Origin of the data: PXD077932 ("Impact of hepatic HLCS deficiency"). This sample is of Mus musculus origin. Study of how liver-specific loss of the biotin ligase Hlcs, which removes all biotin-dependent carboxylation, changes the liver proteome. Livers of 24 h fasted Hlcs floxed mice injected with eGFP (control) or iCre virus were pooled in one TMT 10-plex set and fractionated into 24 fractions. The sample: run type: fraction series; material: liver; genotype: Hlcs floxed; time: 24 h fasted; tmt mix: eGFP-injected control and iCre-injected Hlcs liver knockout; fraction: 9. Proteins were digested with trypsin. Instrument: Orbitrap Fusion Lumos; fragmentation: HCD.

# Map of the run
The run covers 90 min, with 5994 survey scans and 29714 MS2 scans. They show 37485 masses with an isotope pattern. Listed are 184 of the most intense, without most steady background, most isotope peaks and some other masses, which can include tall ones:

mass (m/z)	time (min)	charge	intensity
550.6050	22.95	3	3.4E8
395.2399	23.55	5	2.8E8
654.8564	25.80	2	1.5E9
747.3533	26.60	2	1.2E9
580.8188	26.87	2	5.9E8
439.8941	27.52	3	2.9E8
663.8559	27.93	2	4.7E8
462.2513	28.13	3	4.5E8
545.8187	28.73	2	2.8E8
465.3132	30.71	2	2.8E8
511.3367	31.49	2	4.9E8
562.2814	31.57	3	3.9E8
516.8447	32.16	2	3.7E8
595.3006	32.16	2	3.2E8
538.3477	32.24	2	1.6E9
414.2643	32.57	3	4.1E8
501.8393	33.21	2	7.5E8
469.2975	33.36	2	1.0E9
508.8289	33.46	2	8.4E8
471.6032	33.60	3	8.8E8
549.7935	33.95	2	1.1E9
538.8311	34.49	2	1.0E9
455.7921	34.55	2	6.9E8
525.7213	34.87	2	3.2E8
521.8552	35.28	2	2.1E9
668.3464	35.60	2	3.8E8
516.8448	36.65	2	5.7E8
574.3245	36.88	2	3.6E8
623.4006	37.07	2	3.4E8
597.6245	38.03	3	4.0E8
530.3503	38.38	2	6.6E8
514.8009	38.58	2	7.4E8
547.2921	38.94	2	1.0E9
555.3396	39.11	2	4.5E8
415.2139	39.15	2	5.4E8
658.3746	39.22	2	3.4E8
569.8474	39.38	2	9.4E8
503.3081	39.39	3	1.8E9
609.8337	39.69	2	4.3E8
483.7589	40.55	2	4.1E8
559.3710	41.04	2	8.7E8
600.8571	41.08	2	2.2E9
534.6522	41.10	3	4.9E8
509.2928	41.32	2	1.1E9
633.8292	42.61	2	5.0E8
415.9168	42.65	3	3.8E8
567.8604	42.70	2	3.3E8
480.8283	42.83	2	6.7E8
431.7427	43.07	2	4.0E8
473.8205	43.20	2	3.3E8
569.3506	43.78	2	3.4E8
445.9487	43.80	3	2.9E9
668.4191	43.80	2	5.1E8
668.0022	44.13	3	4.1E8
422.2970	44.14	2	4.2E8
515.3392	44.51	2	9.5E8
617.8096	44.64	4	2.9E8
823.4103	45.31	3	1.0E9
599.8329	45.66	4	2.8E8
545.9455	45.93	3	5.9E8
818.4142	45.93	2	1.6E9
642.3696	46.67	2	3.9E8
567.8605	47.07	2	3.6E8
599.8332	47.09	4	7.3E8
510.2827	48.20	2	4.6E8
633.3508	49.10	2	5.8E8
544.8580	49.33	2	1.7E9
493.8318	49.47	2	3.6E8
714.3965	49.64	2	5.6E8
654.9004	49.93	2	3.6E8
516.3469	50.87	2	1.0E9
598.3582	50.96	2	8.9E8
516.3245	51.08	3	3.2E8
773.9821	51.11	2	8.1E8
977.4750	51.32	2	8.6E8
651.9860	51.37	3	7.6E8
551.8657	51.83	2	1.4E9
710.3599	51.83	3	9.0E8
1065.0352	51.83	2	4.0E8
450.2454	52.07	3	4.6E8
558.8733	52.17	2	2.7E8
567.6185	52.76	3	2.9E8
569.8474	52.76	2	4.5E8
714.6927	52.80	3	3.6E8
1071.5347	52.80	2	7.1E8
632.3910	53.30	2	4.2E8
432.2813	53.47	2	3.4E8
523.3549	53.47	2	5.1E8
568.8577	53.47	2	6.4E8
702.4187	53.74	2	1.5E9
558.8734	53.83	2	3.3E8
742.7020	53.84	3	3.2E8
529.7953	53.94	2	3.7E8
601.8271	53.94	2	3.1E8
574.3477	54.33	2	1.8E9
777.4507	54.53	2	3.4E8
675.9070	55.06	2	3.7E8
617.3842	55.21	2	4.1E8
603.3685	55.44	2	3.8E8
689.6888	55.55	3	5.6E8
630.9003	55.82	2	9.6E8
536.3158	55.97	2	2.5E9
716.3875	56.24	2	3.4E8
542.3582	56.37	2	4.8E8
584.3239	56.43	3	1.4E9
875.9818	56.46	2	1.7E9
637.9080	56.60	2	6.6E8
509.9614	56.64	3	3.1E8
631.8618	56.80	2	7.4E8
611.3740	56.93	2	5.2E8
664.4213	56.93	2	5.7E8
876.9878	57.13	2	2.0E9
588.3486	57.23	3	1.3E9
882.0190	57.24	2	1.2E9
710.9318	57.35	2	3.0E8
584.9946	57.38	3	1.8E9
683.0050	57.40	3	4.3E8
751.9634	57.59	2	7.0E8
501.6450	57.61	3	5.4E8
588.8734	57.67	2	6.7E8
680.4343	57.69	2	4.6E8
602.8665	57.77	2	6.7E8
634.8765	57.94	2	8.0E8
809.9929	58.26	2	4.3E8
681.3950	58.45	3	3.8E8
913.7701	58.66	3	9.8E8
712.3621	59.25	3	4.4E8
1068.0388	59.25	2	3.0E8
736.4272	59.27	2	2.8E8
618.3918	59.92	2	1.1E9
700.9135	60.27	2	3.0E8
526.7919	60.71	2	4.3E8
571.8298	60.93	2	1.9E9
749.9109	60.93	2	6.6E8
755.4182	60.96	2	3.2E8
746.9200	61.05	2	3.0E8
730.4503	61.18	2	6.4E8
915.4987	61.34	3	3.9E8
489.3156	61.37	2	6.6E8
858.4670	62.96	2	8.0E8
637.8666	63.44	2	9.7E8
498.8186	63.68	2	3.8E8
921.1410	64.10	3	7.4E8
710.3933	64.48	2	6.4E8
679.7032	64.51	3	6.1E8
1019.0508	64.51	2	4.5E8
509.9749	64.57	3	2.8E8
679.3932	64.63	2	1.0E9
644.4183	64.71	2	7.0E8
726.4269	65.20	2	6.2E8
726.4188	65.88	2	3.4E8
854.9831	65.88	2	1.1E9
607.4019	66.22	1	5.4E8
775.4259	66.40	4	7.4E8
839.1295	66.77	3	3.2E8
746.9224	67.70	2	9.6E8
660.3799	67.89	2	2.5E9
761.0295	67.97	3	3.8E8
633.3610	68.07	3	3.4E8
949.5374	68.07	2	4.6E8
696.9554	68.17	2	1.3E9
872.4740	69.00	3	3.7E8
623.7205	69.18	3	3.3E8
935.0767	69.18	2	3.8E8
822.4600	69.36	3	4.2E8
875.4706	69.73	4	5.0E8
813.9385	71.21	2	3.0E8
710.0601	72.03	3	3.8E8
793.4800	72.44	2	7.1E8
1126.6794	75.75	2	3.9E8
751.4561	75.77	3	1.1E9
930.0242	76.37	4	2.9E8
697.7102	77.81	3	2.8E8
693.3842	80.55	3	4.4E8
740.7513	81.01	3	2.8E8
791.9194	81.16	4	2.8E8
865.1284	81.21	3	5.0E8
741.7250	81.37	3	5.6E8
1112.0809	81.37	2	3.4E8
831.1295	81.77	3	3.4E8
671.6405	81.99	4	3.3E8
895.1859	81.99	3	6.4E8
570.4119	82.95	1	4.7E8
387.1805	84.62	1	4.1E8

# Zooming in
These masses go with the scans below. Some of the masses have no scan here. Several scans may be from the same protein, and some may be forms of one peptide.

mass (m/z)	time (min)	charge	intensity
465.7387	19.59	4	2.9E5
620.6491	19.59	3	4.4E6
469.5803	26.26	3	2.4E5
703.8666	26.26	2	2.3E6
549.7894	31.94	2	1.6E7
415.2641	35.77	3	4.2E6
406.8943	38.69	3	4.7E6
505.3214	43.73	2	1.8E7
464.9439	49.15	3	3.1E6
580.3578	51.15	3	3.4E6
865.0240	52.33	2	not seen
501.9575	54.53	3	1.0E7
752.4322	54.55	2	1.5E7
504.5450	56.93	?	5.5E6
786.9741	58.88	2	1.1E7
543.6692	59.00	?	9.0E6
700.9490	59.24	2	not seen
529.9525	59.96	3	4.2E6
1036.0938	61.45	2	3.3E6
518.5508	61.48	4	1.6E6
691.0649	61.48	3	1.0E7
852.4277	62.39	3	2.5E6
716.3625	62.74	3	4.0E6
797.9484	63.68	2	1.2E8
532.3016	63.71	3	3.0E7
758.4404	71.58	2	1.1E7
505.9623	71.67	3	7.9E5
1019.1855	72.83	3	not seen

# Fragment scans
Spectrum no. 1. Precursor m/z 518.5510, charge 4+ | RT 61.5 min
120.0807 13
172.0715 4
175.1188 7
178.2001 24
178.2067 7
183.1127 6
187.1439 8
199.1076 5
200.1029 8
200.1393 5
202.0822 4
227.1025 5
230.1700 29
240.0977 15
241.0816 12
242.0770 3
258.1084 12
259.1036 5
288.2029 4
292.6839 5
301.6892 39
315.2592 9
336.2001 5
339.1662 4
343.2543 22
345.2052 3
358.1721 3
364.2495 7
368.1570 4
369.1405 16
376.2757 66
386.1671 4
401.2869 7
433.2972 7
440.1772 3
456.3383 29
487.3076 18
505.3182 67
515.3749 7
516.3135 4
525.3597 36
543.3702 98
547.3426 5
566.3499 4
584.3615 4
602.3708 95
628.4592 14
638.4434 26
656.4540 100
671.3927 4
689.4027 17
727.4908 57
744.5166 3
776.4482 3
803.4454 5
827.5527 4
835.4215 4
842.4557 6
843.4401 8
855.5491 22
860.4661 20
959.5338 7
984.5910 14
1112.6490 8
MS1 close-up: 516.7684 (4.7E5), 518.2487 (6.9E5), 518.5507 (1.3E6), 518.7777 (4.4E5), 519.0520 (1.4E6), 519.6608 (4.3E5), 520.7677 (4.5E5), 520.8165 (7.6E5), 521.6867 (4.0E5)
Peak identities: 376.2757: y1+ | 505.3182: y2+ | 602.3708: y3+ | 301.6892: y3++ | 689.4027: y4+ | 345.2052: y4++ | 803.4454: y5+ | 860.4661: y6+ | 959.5338: y7+ | 343.2543: b1+ | 456.3383: b2+ | 543.3702: b3+ | 656.4540: b4+ | 727.4908: b5+ | 855.5491: b6+ | 984.5910: b7+ | 1112.6490: b8+ | 487.3076: y2-H2O+ | 584.3615: y3-H2O+ | 292.6839: y3-H2O++ | 671.3927: y4-H2O+ | 336.2001: y4-H2O++ | 842.4557: y6-H2O+ | 843.4401: y6-NH3+ | 525.3597: b3-H2O+ | 638.4434: b4-H2O+ | 315.2592: a1+ | 515.3749: a3+ | 628.4592: a4+ | 827.5527: a6+ | 172.0715: GN internal | 199.1076: PE-CO internal | 200.1029: AQ internal | 202.0822: NS internal | 227.1025: PE internal | 240.0977: QE-H2O internal | 258.1084: QE internal | 259.1036: GNS internal | 358.1721: VGNS internal | 368.1570: QEQ-H2O internal | 386.1671: QEQ internal | 230.1700: tag ion
Peptide call: [TMT6plex]-ILSLAQEQVGNSPEK[TMT6plex]
Certainty: 99%

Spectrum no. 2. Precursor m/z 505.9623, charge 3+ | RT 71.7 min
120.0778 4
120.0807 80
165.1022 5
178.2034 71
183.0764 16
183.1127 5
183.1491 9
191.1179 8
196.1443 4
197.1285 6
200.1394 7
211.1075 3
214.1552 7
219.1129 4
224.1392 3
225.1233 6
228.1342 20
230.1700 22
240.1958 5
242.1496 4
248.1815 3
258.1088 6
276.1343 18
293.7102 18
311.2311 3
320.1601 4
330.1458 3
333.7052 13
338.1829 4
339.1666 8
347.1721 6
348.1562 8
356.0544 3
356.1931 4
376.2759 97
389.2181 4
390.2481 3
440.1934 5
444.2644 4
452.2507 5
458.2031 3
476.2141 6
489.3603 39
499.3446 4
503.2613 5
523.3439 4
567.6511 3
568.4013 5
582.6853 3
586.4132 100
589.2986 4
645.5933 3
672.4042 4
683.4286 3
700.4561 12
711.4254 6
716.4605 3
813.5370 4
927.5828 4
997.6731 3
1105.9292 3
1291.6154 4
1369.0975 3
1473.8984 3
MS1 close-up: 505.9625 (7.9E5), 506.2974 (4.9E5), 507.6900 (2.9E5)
Peak identities: 376.2759: y1+ | 489.3603: y2+ | 586.4132: y3+ | 293.7102: y3++ | 700.4561: y4+ | 813.5370: y5+ | 927.5828: y6+ | 390.2481: y8+++ | 348.1562: b3+ | 476.2141: b4+ | 589.2986: b5+ | 568.4013: y3-H2O+ | 683.4286: y4-NH3+ | 183.0764: b2-H2O+ | 330.1458: b3-H2O+ | 458.2031: b4-H2O+ | 320.1601: a3+ | 191.1179: AF-CO internal | 200.1394: IN-CO internal | 214.1552: QI-CO internal | 219.1129: AF internal | 228.1342: IN internal | 242.1496: QI internal | 276.1343: FQ internal | 347.1721: AFQ internal | 356.1931: QIN internal | 389.2181: FQI internal | 503.2613: FQIN internal | 120.0807: immonium F | 230.1700: tag ion
Peptide call: [Acetyl]-SAFQINLNPLK[TMT6plex]
Certainty: 99%

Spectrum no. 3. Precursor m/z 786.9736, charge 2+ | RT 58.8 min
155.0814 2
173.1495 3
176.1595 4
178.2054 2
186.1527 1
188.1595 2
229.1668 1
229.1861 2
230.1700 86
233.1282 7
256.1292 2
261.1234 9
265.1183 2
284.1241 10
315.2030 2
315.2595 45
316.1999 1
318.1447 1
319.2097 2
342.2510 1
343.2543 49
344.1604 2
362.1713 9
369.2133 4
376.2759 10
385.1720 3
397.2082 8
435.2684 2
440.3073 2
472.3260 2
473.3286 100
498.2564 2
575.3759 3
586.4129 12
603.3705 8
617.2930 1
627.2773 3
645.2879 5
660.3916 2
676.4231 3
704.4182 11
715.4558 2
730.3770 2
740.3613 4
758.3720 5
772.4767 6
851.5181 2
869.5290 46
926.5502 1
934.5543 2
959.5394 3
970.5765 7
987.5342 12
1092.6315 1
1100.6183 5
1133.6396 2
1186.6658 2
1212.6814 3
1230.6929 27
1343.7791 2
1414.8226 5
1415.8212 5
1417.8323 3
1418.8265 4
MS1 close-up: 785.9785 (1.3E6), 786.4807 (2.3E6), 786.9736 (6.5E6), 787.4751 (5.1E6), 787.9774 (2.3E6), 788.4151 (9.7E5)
Peak identities: 376.2759: y1+ | 473.3286: y2+ | 586.4129: y3+ | 715.4558: y4+ | 772.4767: y5+ | 869.5290: y6+ | 435.2684: y6++ | 970.5765: y7+ | 1133.6396: y8+ | 1230.6929: y9+ | 343.2543: b1+ | 440.3073: b2+ | 603.3705: b3+ | 704.4182: b4+ | 987.5342: b7+ | 1100.6183: b8+ | 851.5181: y6-H2O+ | 1212.6814: y9-H2O+ | 315.2595: a1+ | 575.3759: a3+ | 676.4231: a4+ | 959.5394: a7+ | 155.0814: PG internal | 233.1282: PY-CO internal | 256.1292: TPG internal | 261.1234: PY internal | 265.1183: YT internal | 284.1241: PGE internal | 344.1604: PYT-H2O internal | 362.1713: PYT internal | 385.1720: TPGE internal | 397.2082: PGEI internal | 645.2879: PYTPGE internal | 230.1700: tag ion
Peptide call: [TMT6plex]-IPYTPGEIPK[TMT6plex]
Certainty: 99%

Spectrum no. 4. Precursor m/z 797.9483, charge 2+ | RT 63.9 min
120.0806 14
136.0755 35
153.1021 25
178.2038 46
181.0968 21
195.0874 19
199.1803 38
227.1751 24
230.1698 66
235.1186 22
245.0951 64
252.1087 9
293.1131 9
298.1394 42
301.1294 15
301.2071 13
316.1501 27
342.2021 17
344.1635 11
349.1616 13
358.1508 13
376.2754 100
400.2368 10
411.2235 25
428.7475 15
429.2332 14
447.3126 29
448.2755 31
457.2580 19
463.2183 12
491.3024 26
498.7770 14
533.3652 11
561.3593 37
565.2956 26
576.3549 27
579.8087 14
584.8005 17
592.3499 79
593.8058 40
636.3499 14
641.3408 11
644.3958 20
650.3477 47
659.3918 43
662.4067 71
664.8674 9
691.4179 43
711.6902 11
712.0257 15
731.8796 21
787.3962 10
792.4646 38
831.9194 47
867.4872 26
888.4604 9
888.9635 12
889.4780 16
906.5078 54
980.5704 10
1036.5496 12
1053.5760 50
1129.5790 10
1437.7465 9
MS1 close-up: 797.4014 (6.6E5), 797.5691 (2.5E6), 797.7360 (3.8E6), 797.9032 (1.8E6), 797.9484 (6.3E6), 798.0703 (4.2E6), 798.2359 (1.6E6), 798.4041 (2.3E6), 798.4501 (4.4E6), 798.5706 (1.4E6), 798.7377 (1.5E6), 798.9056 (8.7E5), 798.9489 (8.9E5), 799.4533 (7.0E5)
Peak identities: 376.2754: y1+ | 491.3024: y2+ | 592.3499: y3+ | 691.4179: y4+ | 792.4646: y5+ | 906.5078: y6+ | 1053.5760: y7+ | 227.1751: b2+ | 342.2021: b3+ | 429.2332: b4+ | 889.4780: y6-NH3+ | 1036.5496: y7-NH3+ | 411.2235: b4-H2O+ | 199.1803: a2+ | 298.1394: IDS-H2O internal | 316.1501: IDS internal | 463.2183: DSLF internal | 120.0806: immonium F | 230.1698: tag ion
Peptide call: IIDSLFNTVTDK[TMT6plex]
Certainty: 99%

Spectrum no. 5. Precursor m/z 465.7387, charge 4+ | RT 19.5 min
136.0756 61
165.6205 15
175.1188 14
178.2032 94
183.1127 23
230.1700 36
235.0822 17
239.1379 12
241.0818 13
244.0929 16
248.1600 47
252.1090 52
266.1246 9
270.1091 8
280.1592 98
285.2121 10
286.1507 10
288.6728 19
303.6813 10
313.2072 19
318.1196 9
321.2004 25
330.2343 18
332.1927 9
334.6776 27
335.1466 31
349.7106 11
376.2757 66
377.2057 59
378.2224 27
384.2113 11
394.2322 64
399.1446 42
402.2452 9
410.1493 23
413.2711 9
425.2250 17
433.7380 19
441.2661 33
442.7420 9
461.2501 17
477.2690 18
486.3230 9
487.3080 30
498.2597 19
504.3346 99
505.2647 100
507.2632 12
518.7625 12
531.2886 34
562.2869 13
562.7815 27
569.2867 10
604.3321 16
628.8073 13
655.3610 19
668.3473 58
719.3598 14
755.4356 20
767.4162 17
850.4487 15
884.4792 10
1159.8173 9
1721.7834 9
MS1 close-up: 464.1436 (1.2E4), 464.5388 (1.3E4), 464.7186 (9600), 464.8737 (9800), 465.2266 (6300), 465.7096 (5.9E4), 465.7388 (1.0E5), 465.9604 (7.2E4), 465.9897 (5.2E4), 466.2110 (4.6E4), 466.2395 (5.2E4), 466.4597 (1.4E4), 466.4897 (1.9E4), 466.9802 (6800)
Peak identities: 376.2757: y1+ | 504.3346: y2+ | 321.2004: y3++ | 349.7106: y4++ | 755.4356: y5+ | 378.2224: y5++ | 884.4792: y6+ | 442.7420: y6++ | 507.2632: y7++ | 628.8073: y9++ | 377.2057: b1+ | 505.2647: b2+ | 604.3321: b3+ | 719.3598: b4+ | 486.3230: y2-H2O+ | 487.3080: y2-NH3+ | 433.7380: y6-H2O++ | 498.2597: y7-H2O++ | 562.2869: y8-H2O++ | 562.7815: y8-NH3++ | 441.2661: b2-CH4SO+ | 655.3610: b4-CH4SO+ | 477.2690: a2+ | 244.0929: EGG internal | 252.1090: GGH internal | 230.1700: tag ion
Peptide call: [TMT6plex]-M[Oxidation]QVDQEEGGHQK[TMT6plex]
Certainty: 99%

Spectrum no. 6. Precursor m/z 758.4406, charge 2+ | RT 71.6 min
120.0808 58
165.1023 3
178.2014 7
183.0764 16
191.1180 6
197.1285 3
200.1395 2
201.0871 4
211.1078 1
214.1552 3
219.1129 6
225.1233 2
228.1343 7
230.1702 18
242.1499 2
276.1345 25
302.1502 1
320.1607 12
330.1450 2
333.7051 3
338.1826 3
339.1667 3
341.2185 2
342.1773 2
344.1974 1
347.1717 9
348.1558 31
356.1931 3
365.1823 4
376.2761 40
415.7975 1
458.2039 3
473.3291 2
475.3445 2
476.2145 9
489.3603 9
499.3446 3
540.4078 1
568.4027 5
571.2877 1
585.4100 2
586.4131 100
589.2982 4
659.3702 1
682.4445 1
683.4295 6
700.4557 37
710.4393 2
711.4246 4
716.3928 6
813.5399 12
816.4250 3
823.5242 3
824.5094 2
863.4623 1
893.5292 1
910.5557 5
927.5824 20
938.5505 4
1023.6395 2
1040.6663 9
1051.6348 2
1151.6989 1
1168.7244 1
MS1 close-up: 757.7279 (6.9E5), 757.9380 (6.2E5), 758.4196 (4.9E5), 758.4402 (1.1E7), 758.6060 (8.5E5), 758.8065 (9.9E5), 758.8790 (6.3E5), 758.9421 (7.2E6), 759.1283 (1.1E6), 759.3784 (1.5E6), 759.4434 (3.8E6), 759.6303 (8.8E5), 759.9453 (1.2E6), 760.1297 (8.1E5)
The same neutral mass as scan 2, at another charge and at about the same time. Shared peaks include that scan's b4+, b5+, y1+, y2+, y3+, y4+, y5+ and y6+.
Peak identities: 376.2761: y1+ | 489.3603: y2+ | 586.4131: y3+ | 700.4557: y4+ | 813.5399: y5+ | 927.5824: y6+ | 1040.6663: y7+ | 1168.7244: y8+ | 201.0871: b2+ | 348.1558: b3+ | 476.2145: b4+ | 589.2982: b5+ | 816.4250: b7+ | 568.4027: y3-H2O+ | 682.4445: y4-H2O+ | 683.4295: y4-NH3+ | 910.5557: y6-NH3+ | 1023.6395: y7-NH3+ | 1151.6989: y8-NH3+ | 183.0764: b2-H2O+ | 330.1450: b3-H2O+ | 458.2039: b4-H2O+ | 571.2877: b5-H2O+ | 320.1607: a3+ | 191.1180: AF-CO internal | 200.1395: IN-CO internal | 214.1552: QI-CO internal | 219.1129: AF internal | 228.1343: IN internal | 242.1499: QI internal | 276.1345: FQ internal | 341.2185: INL internal | 342.1773: NLN internal | 347.1717: AFQ internal | 356.1931: QIN internal | 120.0808: immonium F | 230.1702: tag ion
Peptide call: [Acetyl]-SAFQINLNPLK[TMT6plex]
Certainty: 99%

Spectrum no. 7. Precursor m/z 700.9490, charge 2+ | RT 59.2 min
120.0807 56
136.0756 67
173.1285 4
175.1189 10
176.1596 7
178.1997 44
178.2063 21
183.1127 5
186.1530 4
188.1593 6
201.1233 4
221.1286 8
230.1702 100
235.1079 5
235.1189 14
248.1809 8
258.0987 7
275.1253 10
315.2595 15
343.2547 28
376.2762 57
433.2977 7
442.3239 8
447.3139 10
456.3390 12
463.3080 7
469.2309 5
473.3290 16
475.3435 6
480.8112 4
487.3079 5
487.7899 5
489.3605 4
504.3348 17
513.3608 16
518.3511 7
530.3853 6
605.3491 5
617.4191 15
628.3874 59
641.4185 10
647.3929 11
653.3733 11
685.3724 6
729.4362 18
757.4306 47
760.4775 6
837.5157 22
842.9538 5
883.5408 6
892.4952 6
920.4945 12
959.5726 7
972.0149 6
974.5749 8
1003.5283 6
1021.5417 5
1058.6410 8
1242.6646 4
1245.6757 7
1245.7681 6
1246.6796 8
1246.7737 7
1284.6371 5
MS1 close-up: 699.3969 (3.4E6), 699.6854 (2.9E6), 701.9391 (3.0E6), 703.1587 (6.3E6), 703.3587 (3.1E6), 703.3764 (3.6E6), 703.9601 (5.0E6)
Peak identities: 376.2762: y1+ | 447.3139: y2+ | 518.3511: y3+ | 647.3929: y4+ | 760.4775: y5+ | 959.5726: y7+ | 1058.6410: y8+ | 343.2547: b1+ | 442.3239: b2+ | 513.3608: b3+ | 641.4185: b4+ | 883.5408: b6+ | 315.2595: a1+ | 230.1702: tag ion
Peptide call: [TMT6plex]-LVAQIEAAK[TMT6plex]
Certainty: 99%

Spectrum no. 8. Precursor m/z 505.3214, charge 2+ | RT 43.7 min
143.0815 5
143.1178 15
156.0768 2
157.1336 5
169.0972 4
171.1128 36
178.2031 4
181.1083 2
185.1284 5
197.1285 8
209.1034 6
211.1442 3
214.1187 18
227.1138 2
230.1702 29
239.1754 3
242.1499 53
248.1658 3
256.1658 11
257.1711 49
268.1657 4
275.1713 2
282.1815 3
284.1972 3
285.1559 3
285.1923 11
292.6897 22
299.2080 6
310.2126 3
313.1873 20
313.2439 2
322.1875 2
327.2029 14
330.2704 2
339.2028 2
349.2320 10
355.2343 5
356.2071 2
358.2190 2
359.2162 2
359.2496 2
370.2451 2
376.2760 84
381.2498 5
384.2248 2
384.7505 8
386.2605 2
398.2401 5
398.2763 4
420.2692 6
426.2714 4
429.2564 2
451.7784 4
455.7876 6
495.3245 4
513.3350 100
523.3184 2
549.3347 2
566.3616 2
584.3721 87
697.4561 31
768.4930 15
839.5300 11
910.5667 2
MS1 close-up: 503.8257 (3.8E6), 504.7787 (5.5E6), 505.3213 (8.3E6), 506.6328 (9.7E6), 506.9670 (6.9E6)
Peak identities: 376.2760: y1+ | 513.3350: y2+ | 697.4561: y4+ | 349.2320: y4++ | 768.4930: y5+ | 384.7505: y5++ | 242.1499: b2+ | 313.1873: b3+ | 384.2248: b4+ | 359.2496: y1-NH3+ | 495.3245: y2-H2O+ | 285.1923: a3+ | 143.0815: AA internal | 157.1336: IA-CO internal | 185.1284: IA internal | 256.1658: IAA internal | 322.1875: AIH internal | 230.1702: tag ion
Peptide call: QIAAIHK[TMT6plex]
Certainty: 90%

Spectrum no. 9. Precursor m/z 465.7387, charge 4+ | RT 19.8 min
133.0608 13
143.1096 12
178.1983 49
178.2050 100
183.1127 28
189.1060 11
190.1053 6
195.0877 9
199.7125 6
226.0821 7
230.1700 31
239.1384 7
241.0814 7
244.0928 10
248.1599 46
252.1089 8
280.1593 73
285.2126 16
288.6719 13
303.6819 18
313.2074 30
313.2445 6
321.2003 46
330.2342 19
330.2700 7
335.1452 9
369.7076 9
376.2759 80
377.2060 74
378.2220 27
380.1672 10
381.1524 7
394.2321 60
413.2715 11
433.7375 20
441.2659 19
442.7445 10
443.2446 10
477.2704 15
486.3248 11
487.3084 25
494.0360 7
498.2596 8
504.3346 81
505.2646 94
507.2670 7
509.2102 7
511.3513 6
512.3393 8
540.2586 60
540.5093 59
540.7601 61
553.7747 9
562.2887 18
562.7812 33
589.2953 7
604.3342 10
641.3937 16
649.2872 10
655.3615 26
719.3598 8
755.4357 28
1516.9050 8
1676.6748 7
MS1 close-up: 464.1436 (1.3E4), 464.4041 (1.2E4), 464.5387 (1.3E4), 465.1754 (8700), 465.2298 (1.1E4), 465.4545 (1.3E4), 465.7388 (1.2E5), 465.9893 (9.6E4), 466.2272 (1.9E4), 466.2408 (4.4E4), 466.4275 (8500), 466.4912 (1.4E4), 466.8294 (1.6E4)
The same precursor as scan 5 and at about the same time. Shared peaks include that scan's b4+, y1+, y2+, y3++, y5+, y5++, y6++ and y7++.
Peak identities: 376.2759: y1+ | 504.3346: y2+ | 641.3937: y3+ | 321.2003: y3++ | 755.4357: y5+ | 378.2220: y5++ | 442.7445: y6++ | 507.2670: y7++ | 377.2060: b1+ | 505.2646: b2+ | 604.3342: b3+ | 719.3598: b4+ | 486.3248: y2-H2O+ | 487.3084: y2-NH3+ | 369.7076: y5-NH3++ | 433.7375: y6-H2O++ | 498.2596: y7-H2O++ | 562.2887: y8-H2O++ | 562.7812: y8-NH3++ | 441.2659: b2-CH4SO+ | 655.3615: b4-CH4SO+ | 477.2704: a2+ | 226.0821: EGG-H2O internal | 244.0928: EGG internal | 252.1089: GGH internal | 380.1672: GGHQ internal | 381.1524: EGGH internal | 230.1700: tag ion | 443.2446: y6++ isotope
Peptide call: [TMT6plex]-M[Oxidation]QVDQEEGGHQK[TMT6plex]
Certainty: 99%

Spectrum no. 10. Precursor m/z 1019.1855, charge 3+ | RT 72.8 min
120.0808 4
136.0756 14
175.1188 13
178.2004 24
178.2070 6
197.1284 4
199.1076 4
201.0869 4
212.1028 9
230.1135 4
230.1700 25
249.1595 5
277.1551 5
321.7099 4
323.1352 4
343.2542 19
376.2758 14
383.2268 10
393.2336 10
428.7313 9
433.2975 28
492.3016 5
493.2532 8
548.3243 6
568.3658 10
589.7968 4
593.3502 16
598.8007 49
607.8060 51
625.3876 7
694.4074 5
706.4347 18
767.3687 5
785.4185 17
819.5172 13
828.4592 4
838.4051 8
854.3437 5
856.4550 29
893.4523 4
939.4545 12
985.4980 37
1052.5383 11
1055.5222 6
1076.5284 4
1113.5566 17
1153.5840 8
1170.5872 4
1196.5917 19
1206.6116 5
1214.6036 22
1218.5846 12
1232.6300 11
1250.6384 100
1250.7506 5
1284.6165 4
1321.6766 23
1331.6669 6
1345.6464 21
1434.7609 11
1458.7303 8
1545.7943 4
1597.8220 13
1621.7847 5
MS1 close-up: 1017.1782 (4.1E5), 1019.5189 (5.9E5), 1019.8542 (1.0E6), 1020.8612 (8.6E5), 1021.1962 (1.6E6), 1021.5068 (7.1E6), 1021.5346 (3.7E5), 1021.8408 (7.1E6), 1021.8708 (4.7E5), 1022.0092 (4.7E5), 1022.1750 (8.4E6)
Peak identities: 175.1188: y1+ | 767.3687: y6+ | 838.4051: y7+ | 939.4545: y8+ | 1052.5383: y9+ | 1153.5840: y10+ | 1250.6384: y11+ | 1321.6766: y12+ | 1434.7609: y13+ | 1597.8220: y14+ | 343.2542: b1+ | 568.3658: b3+ | 625.3876: b4+ | 785.4185: b5+ | 856.4550: b6+ | 985.4980: b7+ | 1113.5566: b8+ | 1214.6036: b9+ | 1345.6464: b10+ | 1458.7303: b11+ | 1621.7847: b12+ | 1232.6300: y11-H2O+ | 1196.5917: b9-H2O+ | 828.4592: a6+ | 199.1076: PT internal | 201.0869: AE internal | 212.1028: QT-H2O internal | 230.1135: QT internal | 249.1595: IY-CO internal | 277.1551: IY internal | 383.2268: LAPT internal | 136.0756: immonium Y | 230.1700: tag ion
Peptide call: [TMT6plex]-LPQGC[Carbamidomethyl]AEQTMIYLAPTLTASNYLDR
Certainty: 99%

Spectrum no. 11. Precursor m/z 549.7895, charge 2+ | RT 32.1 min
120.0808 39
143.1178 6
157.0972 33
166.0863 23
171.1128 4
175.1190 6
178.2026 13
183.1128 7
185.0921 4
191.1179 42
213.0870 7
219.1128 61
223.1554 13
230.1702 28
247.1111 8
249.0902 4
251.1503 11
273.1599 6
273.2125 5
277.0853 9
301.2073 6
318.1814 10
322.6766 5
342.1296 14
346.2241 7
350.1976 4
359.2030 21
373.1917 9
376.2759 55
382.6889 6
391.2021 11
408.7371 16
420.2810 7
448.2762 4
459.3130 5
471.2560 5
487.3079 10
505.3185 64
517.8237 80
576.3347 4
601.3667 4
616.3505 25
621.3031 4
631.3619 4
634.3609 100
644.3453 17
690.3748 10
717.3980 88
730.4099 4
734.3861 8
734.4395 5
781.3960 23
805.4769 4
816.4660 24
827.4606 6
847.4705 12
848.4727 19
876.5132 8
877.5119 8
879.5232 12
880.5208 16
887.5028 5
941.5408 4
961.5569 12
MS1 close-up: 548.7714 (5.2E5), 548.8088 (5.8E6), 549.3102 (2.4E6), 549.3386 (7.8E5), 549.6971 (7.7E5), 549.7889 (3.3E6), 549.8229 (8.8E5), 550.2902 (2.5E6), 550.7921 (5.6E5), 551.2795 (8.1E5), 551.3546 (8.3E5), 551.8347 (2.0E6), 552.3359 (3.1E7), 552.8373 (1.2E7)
Peak identities: 376.2759: y1+ | 505.3185: y2+ | 634.3609: y3+ | 781.3960: y4+ | 391.2021: y4++ | 219.1128: b2+ | 318.1814: b3+ | 487.3079: y2-H2O+ | 616.3505: y3-H2O+ | 717.3980: y4-CH4SO+ | 359.2030: y4-CH4SO++ | 382.6889: y4-NH3++ | 816.4660: y5-CH4SO+ | 887.5028: y6-CH4SO+ | 191.1179: a2+ | 143.1178: AV-CO internal | 171.1128: AV internal | 247.1111: VM[Oxidation] internal | 249.0902: M[Oxidation]E-CO internal | 277.0853: M[Oxidation]E internal | 120.0808: immonium F | 230.1702: tag ion
Peptide call: FAVM[Oxidation]EEK[TMT6plex]
Certainty: 99%

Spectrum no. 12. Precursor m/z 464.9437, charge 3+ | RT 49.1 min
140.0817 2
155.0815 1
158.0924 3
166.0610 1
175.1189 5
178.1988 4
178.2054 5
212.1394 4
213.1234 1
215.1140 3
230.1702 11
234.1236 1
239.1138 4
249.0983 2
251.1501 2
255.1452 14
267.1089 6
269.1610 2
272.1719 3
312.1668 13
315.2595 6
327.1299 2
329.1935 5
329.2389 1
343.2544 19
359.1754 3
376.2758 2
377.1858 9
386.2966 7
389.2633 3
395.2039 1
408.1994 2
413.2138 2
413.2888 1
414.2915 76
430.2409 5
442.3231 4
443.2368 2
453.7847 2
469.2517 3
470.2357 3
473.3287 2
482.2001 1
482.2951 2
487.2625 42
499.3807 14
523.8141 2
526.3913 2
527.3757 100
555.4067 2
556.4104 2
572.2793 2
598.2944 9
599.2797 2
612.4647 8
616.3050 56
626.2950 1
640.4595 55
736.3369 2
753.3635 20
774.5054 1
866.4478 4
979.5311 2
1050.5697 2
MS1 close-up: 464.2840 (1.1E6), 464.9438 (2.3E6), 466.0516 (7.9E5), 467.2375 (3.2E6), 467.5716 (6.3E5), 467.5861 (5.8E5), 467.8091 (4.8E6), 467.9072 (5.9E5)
Peak identities: 175.1189: y1+ | 272.1719: y2+ | 329.1935: y3+ | 430.2409: y4+ | 487.2625: y5+ | 616.3050: y6+ | 753.3635: y7+ | 377.1858: y7++ | 866.4478: y8+ | 979.5311: y9+ | 1050.5697: y10+ | 343.2544: b1+ | 414.2915: b2+ | 527.3757: b3+ | 640.4595: b4+ | 389.2633: b5++ | 453.7847: b6++ | 482.2951: b7++ | 158.0924: y1-NH3+ | 255.1452: y2-NH3+ | 312.1668: y3-NH3+ | 413.2138: y4-NH3+ | 469.2517: y5-H2O+ | 470.2357: y5-NH3+ | 598.2944: y6-H2O+ | 599.2797: y6-NH3+ | 736.3369: y7-NH3+ | 523.8141: b8-H2O++ | 315.2595: a1+ | 386.2966: a2+ | 499.3807: a3+ | 612.4647: a4+ | 155.0815: GP internal | 239.1138: HE-CO internal | 249.0983: HE-H2O internal | 251.1501: LH internal | 267.1089: HE internal | 230.1702: tag ion
Peptide call: [TMT6plex]-LALLHEGTGPR
Certainty: 99%

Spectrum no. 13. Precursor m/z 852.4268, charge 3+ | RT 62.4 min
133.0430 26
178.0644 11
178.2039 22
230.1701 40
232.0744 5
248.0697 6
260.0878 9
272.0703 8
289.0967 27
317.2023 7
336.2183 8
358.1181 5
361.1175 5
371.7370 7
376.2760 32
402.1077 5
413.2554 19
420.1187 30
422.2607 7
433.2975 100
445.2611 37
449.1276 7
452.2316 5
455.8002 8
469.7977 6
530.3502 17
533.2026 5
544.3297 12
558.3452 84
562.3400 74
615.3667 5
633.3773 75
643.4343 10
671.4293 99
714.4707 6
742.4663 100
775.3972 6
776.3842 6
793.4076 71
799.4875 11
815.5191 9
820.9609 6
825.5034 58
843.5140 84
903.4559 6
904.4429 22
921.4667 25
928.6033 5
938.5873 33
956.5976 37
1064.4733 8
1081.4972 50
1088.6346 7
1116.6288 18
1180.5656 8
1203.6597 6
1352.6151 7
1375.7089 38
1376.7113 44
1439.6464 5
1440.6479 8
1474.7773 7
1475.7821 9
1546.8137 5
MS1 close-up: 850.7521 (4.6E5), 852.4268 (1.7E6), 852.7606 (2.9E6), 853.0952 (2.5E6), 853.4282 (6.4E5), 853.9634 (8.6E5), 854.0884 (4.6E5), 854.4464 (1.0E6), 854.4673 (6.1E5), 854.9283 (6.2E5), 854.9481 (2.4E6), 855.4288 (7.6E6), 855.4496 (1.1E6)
Peak identities: 376.2760: y1+ | 433.2975: y2+ | 562.3400: y3+ | 633.3773: y4+ | 793.4076: y5+ | 921.4667: y6+ | 1081.4972: y7+ | 1180.5656: y8+ | 1352.6151: y10+ | 1439.6464: y11+ | 317.2023: b1+ | 445.2611: b2+ | 558.3452: b3+ | 671.4293: b4+ | 742.4663: b5+ | 843.5140: b6+ | 956.5976: b7+ | 1116.6288: b8+ | 1203.6597: b9+ | 1375.7089: b11+ | 1474.7773: b12+ | 544.3297: y3-H2O+ | 615.3667: y4-H2O+ | 775.3972: y5-H2O+ | 776.3842: y5-NH3+ | 903.4559: y6-H2O+ | 904.4429: y6-NH3+ | 452.2316: y6-H2O++ | 1064.4733: y7-NH3+ | 825.5034: b6-H2O+ | 938.5873: b7-H2O+ | 530.3502: a3+ | 643.4343: a4+ | 714.4707: a5+ | 815.5191: a6+ | 928.6033: a7+ | 1088.6346: a8+ | 232.0744: C[Carbamidomethyl]A internal | 248.0697: C[Carbamidomethyl]S internal | 260.0878: SGD internal | 289.0967: C[Carbamidomethyl]Q internal | 361.1175: C[Carbamidomethyl]AE internal | 420.1187: C[Carbamidomethyl]SGD internal | 449.1276: C[Carbamidomethyl]QC[Carbamidomethyl] internal | 133.0430: immonium C(cam) | 230.1701: tag ion | 1376.7113: b11+ isotope | 1440.6479: y11+ isotope | 1475.7821: b12+ isotope
Peptide call: [TMT6plex]-SQLLATLC[Carbamidomethyl]SGDVC[Carbamidomethyl]QC[Carbamidomethyl]AEGK[TMT6plex]
Certainty: 99%

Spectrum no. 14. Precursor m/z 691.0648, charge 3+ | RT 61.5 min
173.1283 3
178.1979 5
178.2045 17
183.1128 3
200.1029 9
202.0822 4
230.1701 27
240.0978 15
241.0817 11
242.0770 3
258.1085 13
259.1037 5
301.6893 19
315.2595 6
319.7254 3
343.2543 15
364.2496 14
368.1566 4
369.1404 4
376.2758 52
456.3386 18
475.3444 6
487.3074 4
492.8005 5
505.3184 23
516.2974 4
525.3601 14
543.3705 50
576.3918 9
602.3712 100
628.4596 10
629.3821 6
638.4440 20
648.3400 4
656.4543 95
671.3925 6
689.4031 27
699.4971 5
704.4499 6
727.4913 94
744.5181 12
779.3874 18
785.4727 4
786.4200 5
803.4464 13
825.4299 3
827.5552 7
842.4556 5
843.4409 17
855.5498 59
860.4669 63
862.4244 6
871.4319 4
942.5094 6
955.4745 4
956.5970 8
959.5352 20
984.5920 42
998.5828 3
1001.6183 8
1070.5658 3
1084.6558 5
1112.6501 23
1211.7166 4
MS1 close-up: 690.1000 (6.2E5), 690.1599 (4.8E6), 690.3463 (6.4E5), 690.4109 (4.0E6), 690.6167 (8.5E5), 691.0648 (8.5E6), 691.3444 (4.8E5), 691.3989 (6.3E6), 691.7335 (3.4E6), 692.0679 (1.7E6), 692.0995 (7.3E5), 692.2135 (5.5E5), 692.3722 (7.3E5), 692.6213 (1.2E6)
The same neutral mass as scan 1, in a different charge state and at about the same time. Shared peaks include that scan's y1+, y2+, y3+, y3++, y4+, y5+, y6+ and y7+.
Peak identities: 376.2758: y1+ | 505.3184: y2+ | 602.3712: y3+ | 301.6893: y3++ | 689.4031: y4+ | 803.4464: y5+ | 860.4669: y6+ | 959.5352: y7+ | 343.2543: b1+ | 456.3386: b2+ | 543.3705: b3+ | 656.4543: b4+ | 727.4913: b5+ | 855.5498: b6+ | 984.5920: b7+ | 1112.6501: b8+ | 1211.7166: b9+ | 487.3074: y2-H2O+ | 671.3925: y4-H2O+ | 786.4200: y5-NH3+ | 842.4556: y6-H2O+ | 843.4409: y6-NH3+ | 942.5094: y7-NH3+ | 1070.5658: y8-NH3+ | 525.3601: b3-H2O+ | 638.4440: b4-H2O+ | 315.2595: a1+ | 628.4596: a4+ | 699.4971: a5+ | 827.5552: a6+ | 956.5970: a7+ | 1084.6558: a8+ | 200.1029: AQ internal | 202.0822: NS internal | 240.0978: QE-H2O internal | 258.1085: QE internal | 259.1037: GNS internal | 230.1701: tag ion
Peptide call: [TMT6plex]-ILSLAQEQVGNSPEK[TMT6plex]
Certainty: 99%

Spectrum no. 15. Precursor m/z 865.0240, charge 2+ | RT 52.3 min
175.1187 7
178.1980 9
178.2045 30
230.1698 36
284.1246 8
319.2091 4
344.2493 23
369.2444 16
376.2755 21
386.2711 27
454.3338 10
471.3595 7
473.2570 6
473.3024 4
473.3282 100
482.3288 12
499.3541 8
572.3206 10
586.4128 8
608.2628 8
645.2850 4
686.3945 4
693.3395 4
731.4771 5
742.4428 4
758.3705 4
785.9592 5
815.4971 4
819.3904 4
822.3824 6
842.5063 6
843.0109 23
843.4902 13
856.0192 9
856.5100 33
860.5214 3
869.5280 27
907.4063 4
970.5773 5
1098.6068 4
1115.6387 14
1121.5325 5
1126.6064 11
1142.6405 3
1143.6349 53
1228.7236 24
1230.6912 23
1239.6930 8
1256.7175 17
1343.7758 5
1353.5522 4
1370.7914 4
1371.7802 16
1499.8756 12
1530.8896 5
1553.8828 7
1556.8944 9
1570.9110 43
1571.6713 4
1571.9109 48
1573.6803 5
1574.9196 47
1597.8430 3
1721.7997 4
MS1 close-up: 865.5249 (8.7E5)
Relative to scan 3, this peptide measures about 156.10 Da heavier. Shared peaks include scan 3's y1+, y2+, y3+, y6+, y7+ and y9+. Moved by the same mass: that scan's b1+ to 499.3541 (b2+ here), b4+ to 860.5214 (b5+ here), b7+ to 1143.6349 (b8+ here), b8+ to 1256.7175 (b9+ here).
Peak identities: 376.2755: y1+ | 473.3282: y2+ | 586.4128: y3+ | 869.5280: y6+ | 970.5773: y7+ | 1230.6912: y9+ | 1343.7758: y10+ | 386.2711: b1+ | 499.3541: b2+ | 860.5214: b5+ | 1143.6349: b8+ | 572.3206: b8++ | 1256.7175: b9+ | 1115.6387: y8-H2O+ | 482.3288: b2-NH3+ | 742.4428: b4-NH3+ | 842.5063: b5-H2O+ | 843.4902: b5-NH3+ | 1126.6064: b8-NH3+ | 1239.6930: b9-NH3+ | 471.3595: a2+ | 1228.7236: a9+ | 856.0192: precursor-H2O++ | 856.5100: precursor-NH3++ | 284.1246: PGE internal | 645.2850: PYTPGE internal | 230.1698: tag ion
Peptide call: [TMT6plex]-RIPYTPGEIPK[TMT6plex]
Certainty: 99%

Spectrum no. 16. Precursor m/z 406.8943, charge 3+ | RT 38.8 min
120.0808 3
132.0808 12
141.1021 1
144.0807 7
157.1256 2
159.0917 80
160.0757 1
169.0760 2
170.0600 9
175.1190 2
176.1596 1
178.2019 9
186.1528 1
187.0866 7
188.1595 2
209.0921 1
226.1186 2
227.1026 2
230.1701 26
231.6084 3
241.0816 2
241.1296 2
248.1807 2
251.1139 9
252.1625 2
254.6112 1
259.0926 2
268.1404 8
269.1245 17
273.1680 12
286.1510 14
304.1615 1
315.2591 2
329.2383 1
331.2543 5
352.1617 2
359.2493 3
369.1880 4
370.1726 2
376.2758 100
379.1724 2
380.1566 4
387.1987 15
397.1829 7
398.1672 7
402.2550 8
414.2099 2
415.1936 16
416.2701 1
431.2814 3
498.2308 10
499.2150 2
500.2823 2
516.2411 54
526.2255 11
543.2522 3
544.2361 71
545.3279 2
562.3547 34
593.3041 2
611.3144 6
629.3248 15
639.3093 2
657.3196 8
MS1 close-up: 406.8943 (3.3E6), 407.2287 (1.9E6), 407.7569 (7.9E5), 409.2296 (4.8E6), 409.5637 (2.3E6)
Peak identities: 376.2758: y1+ | 562.3547: y2+ | 286.1510: b2+ | 415.1936: b3+ | 544.2361: b4+ | 657.3196: b5+ | 359.2493: y1-NH3+ | 545.3279: y2-NH3+ | 273.1680: y2-NH3++ | 268.1404: b2-H2O+ | 269.1245: b2-NH3+ | 397.1829: b3-H2O+ | 398.1672: b3-NH3+ | 526.2255: b4-H2O+ | 639.3093: b5-H2O+ | 387.1987: a3+ | 516.2411: a4+ | 629.3248: a5+ | 241.0816: EE-H2O internal | 259.0926: EE internal | 159.0917: immonium W | 230.1701: tag ion
Peptide call: EREELWK[TMT6plex]
Certainty: 98%

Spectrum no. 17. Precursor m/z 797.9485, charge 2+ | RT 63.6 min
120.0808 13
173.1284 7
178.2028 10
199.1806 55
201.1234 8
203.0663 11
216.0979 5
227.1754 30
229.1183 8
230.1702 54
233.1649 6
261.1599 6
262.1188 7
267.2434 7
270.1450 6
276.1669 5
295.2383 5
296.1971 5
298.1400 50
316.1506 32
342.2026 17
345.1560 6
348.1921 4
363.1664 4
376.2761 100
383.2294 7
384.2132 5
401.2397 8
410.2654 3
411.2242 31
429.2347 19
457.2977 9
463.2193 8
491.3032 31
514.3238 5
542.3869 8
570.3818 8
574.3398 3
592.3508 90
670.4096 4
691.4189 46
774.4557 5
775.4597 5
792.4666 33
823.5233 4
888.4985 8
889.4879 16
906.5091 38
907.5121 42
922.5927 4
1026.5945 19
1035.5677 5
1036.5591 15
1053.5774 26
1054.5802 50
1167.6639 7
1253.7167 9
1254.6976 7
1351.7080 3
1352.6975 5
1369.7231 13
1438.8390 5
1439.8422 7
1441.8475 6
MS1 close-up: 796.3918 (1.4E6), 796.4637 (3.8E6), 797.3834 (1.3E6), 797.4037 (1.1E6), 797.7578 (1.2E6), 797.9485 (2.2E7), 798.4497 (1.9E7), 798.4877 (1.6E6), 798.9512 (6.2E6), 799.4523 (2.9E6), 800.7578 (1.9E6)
The same precursor as scan 4 and at about the same time. The peaks in common include scan 4's b4+, y1+, y2+, y3+, y4+, y5+, y6+ and y7+.
Peak identities: 376.2761: y1+ | 491.3032: y2+ | 592.3508: y3+ | 691.4189: y4+ | 792.4666: y5+ | 906.5091: y6+ | 1053.5774: y7+ | 227.1754: b2+ | 342.2026: b3+ | 429.2347: b4+ | 574.3398: y3-H2O+ | 774.4557: y5-H2O+ | 888.4985: y6-H2O+ | 889.4879: y6-NH3+ | 1035.5677: y7-H2O+ | 1036.5591: y7-NH3+ | 411.2242: b4-H2O+ | 199.1806: a2+ | 401.2397: a4+ | 173.1284: SL-CO internal | 201.1234: SL internal | 203.0663: DS internal | 216.0979: NT internal | 229.1183: ID internal | 233.1649: LF-CO internal | 261.1599: LF internal | 262.1188: FN internal | 298.1400: IDS-H2O internal | 316.1506: IDS internal | 345.1560: FNT-H2O internal | 348.1921: SLF internal | 363.1664: FNT internal | 463.2193: DSLF internal | 120.0808: immonium F | 230.1702: tag ion | 907.5121: y6+ isotope
Peptide call: IIDSLFNTVTDK[TMT6plex]
Certainty: 99%

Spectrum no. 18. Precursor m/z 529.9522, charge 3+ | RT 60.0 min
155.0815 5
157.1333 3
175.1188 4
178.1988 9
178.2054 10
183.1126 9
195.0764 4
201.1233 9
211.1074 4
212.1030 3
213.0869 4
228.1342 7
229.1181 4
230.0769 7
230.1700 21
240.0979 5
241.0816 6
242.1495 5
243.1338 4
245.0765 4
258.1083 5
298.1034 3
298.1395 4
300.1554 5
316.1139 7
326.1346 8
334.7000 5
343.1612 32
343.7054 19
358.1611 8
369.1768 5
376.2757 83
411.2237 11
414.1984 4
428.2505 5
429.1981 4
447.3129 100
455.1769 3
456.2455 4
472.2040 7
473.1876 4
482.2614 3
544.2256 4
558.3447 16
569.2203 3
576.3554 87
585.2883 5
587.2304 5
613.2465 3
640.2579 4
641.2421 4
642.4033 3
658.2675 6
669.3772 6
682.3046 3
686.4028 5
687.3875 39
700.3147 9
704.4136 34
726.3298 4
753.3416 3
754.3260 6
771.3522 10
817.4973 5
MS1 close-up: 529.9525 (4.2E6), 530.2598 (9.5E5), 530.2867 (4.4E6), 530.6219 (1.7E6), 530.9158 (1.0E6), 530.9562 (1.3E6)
Peak identities: no assignments
Peptide call: unknown

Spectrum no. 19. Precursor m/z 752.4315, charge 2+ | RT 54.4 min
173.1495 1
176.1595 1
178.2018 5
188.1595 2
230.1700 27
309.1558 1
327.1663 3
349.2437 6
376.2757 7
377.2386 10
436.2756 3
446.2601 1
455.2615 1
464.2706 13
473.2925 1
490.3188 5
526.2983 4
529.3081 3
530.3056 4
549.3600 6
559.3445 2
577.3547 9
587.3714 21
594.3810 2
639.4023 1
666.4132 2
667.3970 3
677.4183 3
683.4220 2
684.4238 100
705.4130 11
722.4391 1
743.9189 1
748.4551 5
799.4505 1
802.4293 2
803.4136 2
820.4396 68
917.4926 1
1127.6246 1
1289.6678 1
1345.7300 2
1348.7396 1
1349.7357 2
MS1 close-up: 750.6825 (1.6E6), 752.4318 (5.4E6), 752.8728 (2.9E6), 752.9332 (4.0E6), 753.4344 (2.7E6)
Peak identities: 376.2757: y1+ | 490.3188: y2+ | 587.3714: y3+ | 684.4238: y4+ | 799.4505: y5+ | 1127.6246: y8+ | 377.2386: b1+ | 464.2706: b2+ | 577.3547: b3+ | 705.4130: b4+ | 820.4396: b5+ | 917.4926: b6+ | 473.2925: y2-NH3+ | 666.4132: y4-H2O+ | 667.3970: y4-NH3+ | 446.2601: b2-H2O+ | 559.3445: b3-H2O+ | 802.4293: b5-H2O+ | 803.4136: b5-NH3+ | 349.2437: a1+ | 436.2756: a2+ | 549.3600: a3+ | 677.4183: a4+ | 743.9189: precursor-NH3++ | 309.1558: PPN internal | 230.1700: tag ion
Peptide call: [TMT6plex]-FSLQDPPNK[TMT6plex]
Certainty: 99%

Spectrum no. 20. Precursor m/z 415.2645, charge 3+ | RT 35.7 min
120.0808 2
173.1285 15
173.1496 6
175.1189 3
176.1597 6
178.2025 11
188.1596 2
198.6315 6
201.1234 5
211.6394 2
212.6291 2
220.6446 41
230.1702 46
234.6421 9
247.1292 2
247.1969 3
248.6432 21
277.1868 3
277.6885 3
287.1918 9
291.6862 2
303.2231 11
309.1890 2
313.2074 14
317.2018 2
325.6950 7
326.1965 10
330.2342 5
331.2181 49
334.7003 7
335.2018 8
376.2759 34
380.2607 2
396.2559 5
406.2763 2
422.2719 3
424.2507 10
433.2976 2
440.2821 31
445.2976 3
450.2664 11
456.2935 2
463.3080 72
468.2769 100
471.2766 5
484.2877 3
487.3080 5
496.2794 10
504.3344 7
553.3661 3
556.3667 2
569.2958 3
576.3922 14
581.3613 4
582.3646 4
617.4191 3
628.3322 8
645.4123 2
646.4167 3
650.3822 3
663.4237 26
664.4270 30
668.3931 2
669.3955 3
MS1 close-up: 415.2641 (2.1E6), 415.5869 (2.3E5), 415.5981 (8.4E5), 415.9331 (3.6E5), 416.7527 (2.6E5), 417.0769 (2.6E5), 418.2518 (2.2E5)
Peak identities: 376.2759: y1+ | 463.3080: y2+ | 576.3922: y3+ | 663.4237: y4+ | 331.2181: b1+ | 468.2769: b2+ | 234.6421: b2++ | 581.3613: b3+ | 668.3931: b4+ | 334.7003: b4++ | 445.2976: y2-H2O+ | 645.4123: y4-H2O+ | 450.2664: b2-H2O+ | 650.3822: b4-H2O+ | 325.6950: b4-H2O++ | 303.2231: a1+ | 440.2821: a2+ | 553.3661: a3+ | 173.1285: IS-CO internal | 201.1234: IS internal | 230.1702: tag ion
Peptide call: [TMT6plex]-THISISK[TMT6plex]
Certainty: 99%

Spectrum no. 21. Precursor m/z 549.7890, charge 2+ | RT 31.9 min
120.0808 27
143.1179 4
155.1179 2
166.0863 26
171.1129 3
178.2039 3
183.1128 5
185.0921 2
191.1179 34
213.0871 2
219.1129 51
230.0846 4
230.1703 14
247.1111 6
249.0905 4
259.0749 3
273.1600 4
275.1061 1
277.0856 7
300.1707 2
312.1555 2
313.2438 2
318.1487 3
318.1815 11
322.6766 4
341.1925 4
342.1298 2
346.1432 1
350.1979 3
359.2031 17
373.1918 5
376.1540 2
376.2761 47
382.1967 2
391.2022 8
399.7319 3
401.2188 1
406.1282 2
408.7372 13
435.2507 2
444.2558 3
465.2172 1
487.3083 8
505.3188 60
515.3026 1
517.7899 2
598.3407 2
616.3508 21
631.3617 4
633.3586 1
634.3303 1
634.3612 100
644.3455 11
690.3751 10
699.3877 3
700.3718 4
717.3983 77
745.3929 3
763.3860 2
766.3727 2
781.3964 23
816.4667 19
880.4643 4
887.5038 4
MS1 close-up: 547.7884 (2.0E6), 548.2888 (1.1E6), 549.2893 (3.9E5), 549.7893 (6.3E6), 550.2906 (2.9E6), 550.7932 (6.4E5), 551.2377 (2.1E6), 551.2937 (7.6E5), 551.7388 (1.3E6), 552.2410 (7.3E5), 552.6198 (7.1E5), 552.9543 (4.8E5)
The same precursor as scan 11 and at about the same time. The peaks in common include scan 11's b2+, b3+, y1+, y2+, y3+, y4+ and y4++.
Peak identities: 376.2761: y1+ | 505.3188: y2+ | 634.3612: y3+ | 781.3964: y4+ | 391.2022: y4++ | 880.4643: y5+ | 219.1129: b2+ | 318.1815: b3+ | 465.2172: b4+ | 487.3083: y2-H2O+ | 616.3508: y3-H2O+ | 717.3983: y4-CH4SO+ | 763.3860: y4-H2O+ | 359.2031: y4-CH4SO++ | 382.1967: y4-H2O++ | 816.4667: y5-CH4SO+ | 887.5038: y6-CH4SO+ | 300.1707: b3-H2O+ | 401.2188: b4-CH4SO+ | 191.1179: a2+ | 517.7899: precursor-CH4SO++ | 143.1179: AV-CO internal | 171.1129: AV internal | 247.1111: VM[Oxidation] internal | 249.0905: M[Oxidation]E-CO internal | 259.0749: M[Oxidation]E-H2O internal | 277.0856: M[Oxidation]E internal | 318.1487: AVM[Oxidation] internal | 376.1540: VM[Oxidation]E internal | 406.1282: M[Oxidation]EE internal | 120.0808: immonium F | 230.1703: tag ion
Peptide call: FAVM[Oxidation]EEK[TMT6plex]
Certainty: 99%

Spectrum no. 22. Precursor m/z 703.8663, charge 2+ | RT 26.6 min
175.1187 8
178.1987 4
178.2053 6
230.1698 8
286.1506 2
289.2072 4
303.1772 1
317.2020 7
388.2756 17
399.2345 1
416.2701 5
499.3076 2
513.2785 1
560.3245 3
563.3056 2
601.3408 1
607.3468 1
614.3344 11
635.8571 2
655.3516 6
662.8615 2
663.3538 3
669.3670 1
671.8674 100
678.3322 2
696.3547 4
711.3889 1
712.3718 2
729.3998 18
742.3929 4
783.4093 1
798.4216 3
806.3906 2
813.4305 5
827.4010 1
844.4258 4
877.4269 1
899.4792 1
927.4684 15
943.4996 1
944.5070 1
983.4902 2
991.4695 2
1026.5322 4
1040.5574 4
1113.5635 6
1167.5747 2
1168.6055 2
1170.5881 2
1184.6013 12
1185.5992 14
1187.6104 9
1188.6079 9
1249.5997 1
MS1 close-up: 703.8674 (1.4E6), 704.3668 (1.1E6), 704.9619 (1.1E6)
Peak identities: 175.1187: y1+ | 303.1772: y2+ | 601.3408: y5+ | 729.3998: y6+ | 844.4258: y7+ | 317.2020: b1+ | 416.2701: b2+ | 563.3056: b3+ | 678.3322: b4+ | 806.3906: b5+ | 877.4269: b6+ | 991.4695: b7+ | 286.1506: y2-NH3+ | 399.2345: y3-NH3+ | 513.2785: y4-NH3+ | 712.3718: y6-NH3+ | 827.4010: y7-NH3+ | 927.4684: y8-CH4SO+ | 1026.5322: y9-CH4SO+ | 499.3076: b3-CH4SO+ | 614.3344: b4-CH4SO+ | 742.3929: b5-CH4SO+ | 813.4305: b6-CH4SO+ | 1040.5574: b8-CH4SO+ | 289.2072: a1+ | 388.2756: a2+ | 671.8674: precursor-CH4SO++ | 230.1698: tag ion
Peptide call: [TMT6plex]-SVM[Oxidation]DQANLQR
Certainty: 99%

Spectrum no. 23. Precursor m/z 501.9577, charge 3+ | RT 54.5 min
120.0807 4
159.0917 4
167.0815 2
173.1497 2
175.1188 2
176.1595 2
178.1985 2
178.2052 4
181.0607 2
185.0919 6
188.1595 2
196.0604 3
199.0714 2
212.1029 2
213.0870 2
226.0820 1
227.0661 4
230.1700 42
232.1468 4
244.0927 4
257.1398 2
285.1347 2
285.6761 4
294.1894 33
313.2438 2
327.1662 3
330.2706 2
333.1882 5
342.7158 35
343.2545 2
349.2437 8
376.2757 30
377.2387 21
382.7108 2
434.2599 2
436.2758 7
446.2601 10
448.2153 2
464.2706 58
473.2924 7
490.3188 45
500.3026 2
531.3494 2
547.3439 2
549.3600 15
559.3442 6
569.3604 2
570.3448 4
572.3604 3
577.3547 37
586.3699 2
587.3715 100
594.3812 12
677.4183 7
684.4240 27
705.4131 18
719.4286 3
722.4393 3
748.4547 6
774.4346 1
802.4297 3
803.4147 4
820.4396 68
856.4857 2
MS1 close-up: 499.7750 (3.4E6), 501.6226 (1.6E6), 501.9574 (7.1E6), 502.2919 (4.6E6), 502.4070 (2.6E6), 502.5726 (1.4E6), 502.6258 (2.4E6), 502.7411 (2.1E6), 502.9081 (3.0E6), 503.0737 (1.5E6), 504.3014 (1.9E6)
The same neutral mass as scan 19, at another charge and at about the same time. Recurring here: scan 19's b2+, b3+, b4+, b5+, y1+, y2+, y3+ and y4+.
Peak identities: 376.2757: y1+ | 490.3188: y2+ | 587.3715: y3+ | 294.1894: y3++ | 684.4240: y4+ | 342.7158: y4++ | 377.2387: b1+ | 464.2706: b2+ | 577.3547: b3+ | 705.4131: b4+ | 820.4396: b5+ | 473.2924: y2-NH3+ | 569.3604: y3-H2O+ | 570.3448: y3-NH3+ | 285.6761: y3-NH3++ | 446.2601: b2-H2O+ | 559.3442: b3-H2O+ | 802.4297: b5-H2O+ | 803.4147: b5-NH3+ | 349.2437: a1+ | 436.2758: a2+ | 549.3600: a3+ | 677.4183: a4+ | 185.0919: DP-CO internal | 212.1029: PN internal | 213.0870: DP internal | 244.0927: QD internal | 120.0807: immonium F | 230.1700: tag ion
Peptide call: [TMT6plex]-FSLQDPPNK[TMT6plex]
Certainty: 99%

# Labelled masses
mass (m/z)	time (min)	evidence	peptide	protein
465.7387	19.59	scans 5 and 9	[TMT6plex]-M[Oxidation]QVDQEEGGHQK[TMT6plex]	Hspa4l
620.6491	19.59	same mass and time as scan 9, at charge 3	[TMT6plex]-M[Oxidation]QVDQEEGGHQK[TMT6plex]	Hspa4l
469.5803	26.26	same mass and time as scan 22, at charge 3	[TMT6plex]-SVM[Oxidation]DQANLQR	Hspa4l
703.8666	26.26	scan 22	[TMT6plex]-SVM[Oxidation]DQANLQR	Hspa4l
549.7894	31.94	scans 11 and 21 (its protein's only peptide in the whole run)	FAVM[Oxidation]EEK[TMT6plex]	Cyp4v2 (rests on one peptide)
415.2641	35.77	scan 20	[TMT6plex]-THISISK[TMT6plex]	C4b (or a close relative)
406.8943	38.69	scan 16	EREELWK[TMT6plex]	Ppp2r5a (or a close relative)
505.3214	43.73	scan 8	QIAAIHK[TMT6plex]	Smc3
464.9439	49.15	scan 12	[TMT6plex]-LALLHEGTGPR	Smc3
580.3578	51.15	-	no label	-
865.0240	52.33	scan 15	[TMT6plex]-RIPYTPGEIPK[TMT6plex]	Ugdh
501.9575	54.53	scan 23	[TMT6plex]-FSLQDPPNK[TMT6plex]	Ugdh
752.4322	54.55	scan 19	[TMT6plex]-FSLQDPPNK[TMT6plex]	Ugdh
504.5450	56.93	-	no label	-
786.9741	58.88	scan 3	[TMT6plex]-IPYTPGEIPK[TMT6plex]	Ugdh
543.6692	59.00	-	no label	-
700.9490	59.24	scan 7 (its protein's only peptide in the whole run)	[TMT6plex]-LVAQIEAAK[TMT6plex]	Stab1 (rests on one peptide)
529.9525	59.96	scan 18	no label	-
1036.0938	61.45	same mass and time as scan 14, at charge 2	[TMT6plex]-ILSLAQEQVGNSPEK[TMT6plex]	C4b (or a close relative)
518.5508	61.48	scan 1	[TMT6plex]-ILSLAQEQVGNSPEK[TMT6plex]	C4b (or a close relative)
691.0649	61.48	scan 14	[TMT6plex]-ILSLAQEQVGNSPEK[TMT6plex]	C4b (or a close relative)
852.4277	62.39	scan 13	[TMT6plex]-SQLLATLC[Carbamidomethyl]SGDVC[Carbamidomethyl]QC[Carbamidomethyl]AEGK[TMT6plex]	C4b (or a close relative)
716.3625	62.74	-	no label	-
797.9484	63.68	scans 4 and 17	IIDSLFNTVTDK[TMT6plex]	Ugdh
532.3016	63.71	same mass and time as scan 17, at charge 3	IIDSLFNTVTDK[TMT6plex]	Ugdh
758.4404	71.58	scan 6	[Acetyl]-SAFQINLNPLK[TMT6plex]	Sypl1
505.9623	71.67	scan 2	[Acetyl]-SAFQINLNPLK[TMT6plex]	Sypl1
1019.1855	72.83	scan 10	[TMT6plex]-LPQGC[Carbamidomethyl]AEQTMIYLAPTLTASNYLDR	C4b

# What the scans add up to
- Scans 1, 10, 13, 14 and 20: 4 peptides of Complement C4-B (C4b, P01029). These scans cover residues 308-314, 1002-1026, 1081-1095 and 1570-1588 of its 1738 residues. 3 of the peptides could also come from a close relative.
- Scans 3, 4, 15, 17, 19 and 23: 4 peptides of UDP-glucose 6-dehydrogenase (Ugdh, O70475). These scans cover residues 318-329 and 470-489 of its 493 residues.
- Scans 5, 9 and 22: 2 peptides of Heat shock 70 kDa protein 4L (Hspa4l, P48722). These scans cover residues 323-332 and 528-539 of its 838 residues.
- Scans 8 and 12: 2 peptides of Structural maintenance of chromosomes protein 3 (Smc3, Q9CW03). These scans cover residues 62-72 and 412-418 of its 1217 residues.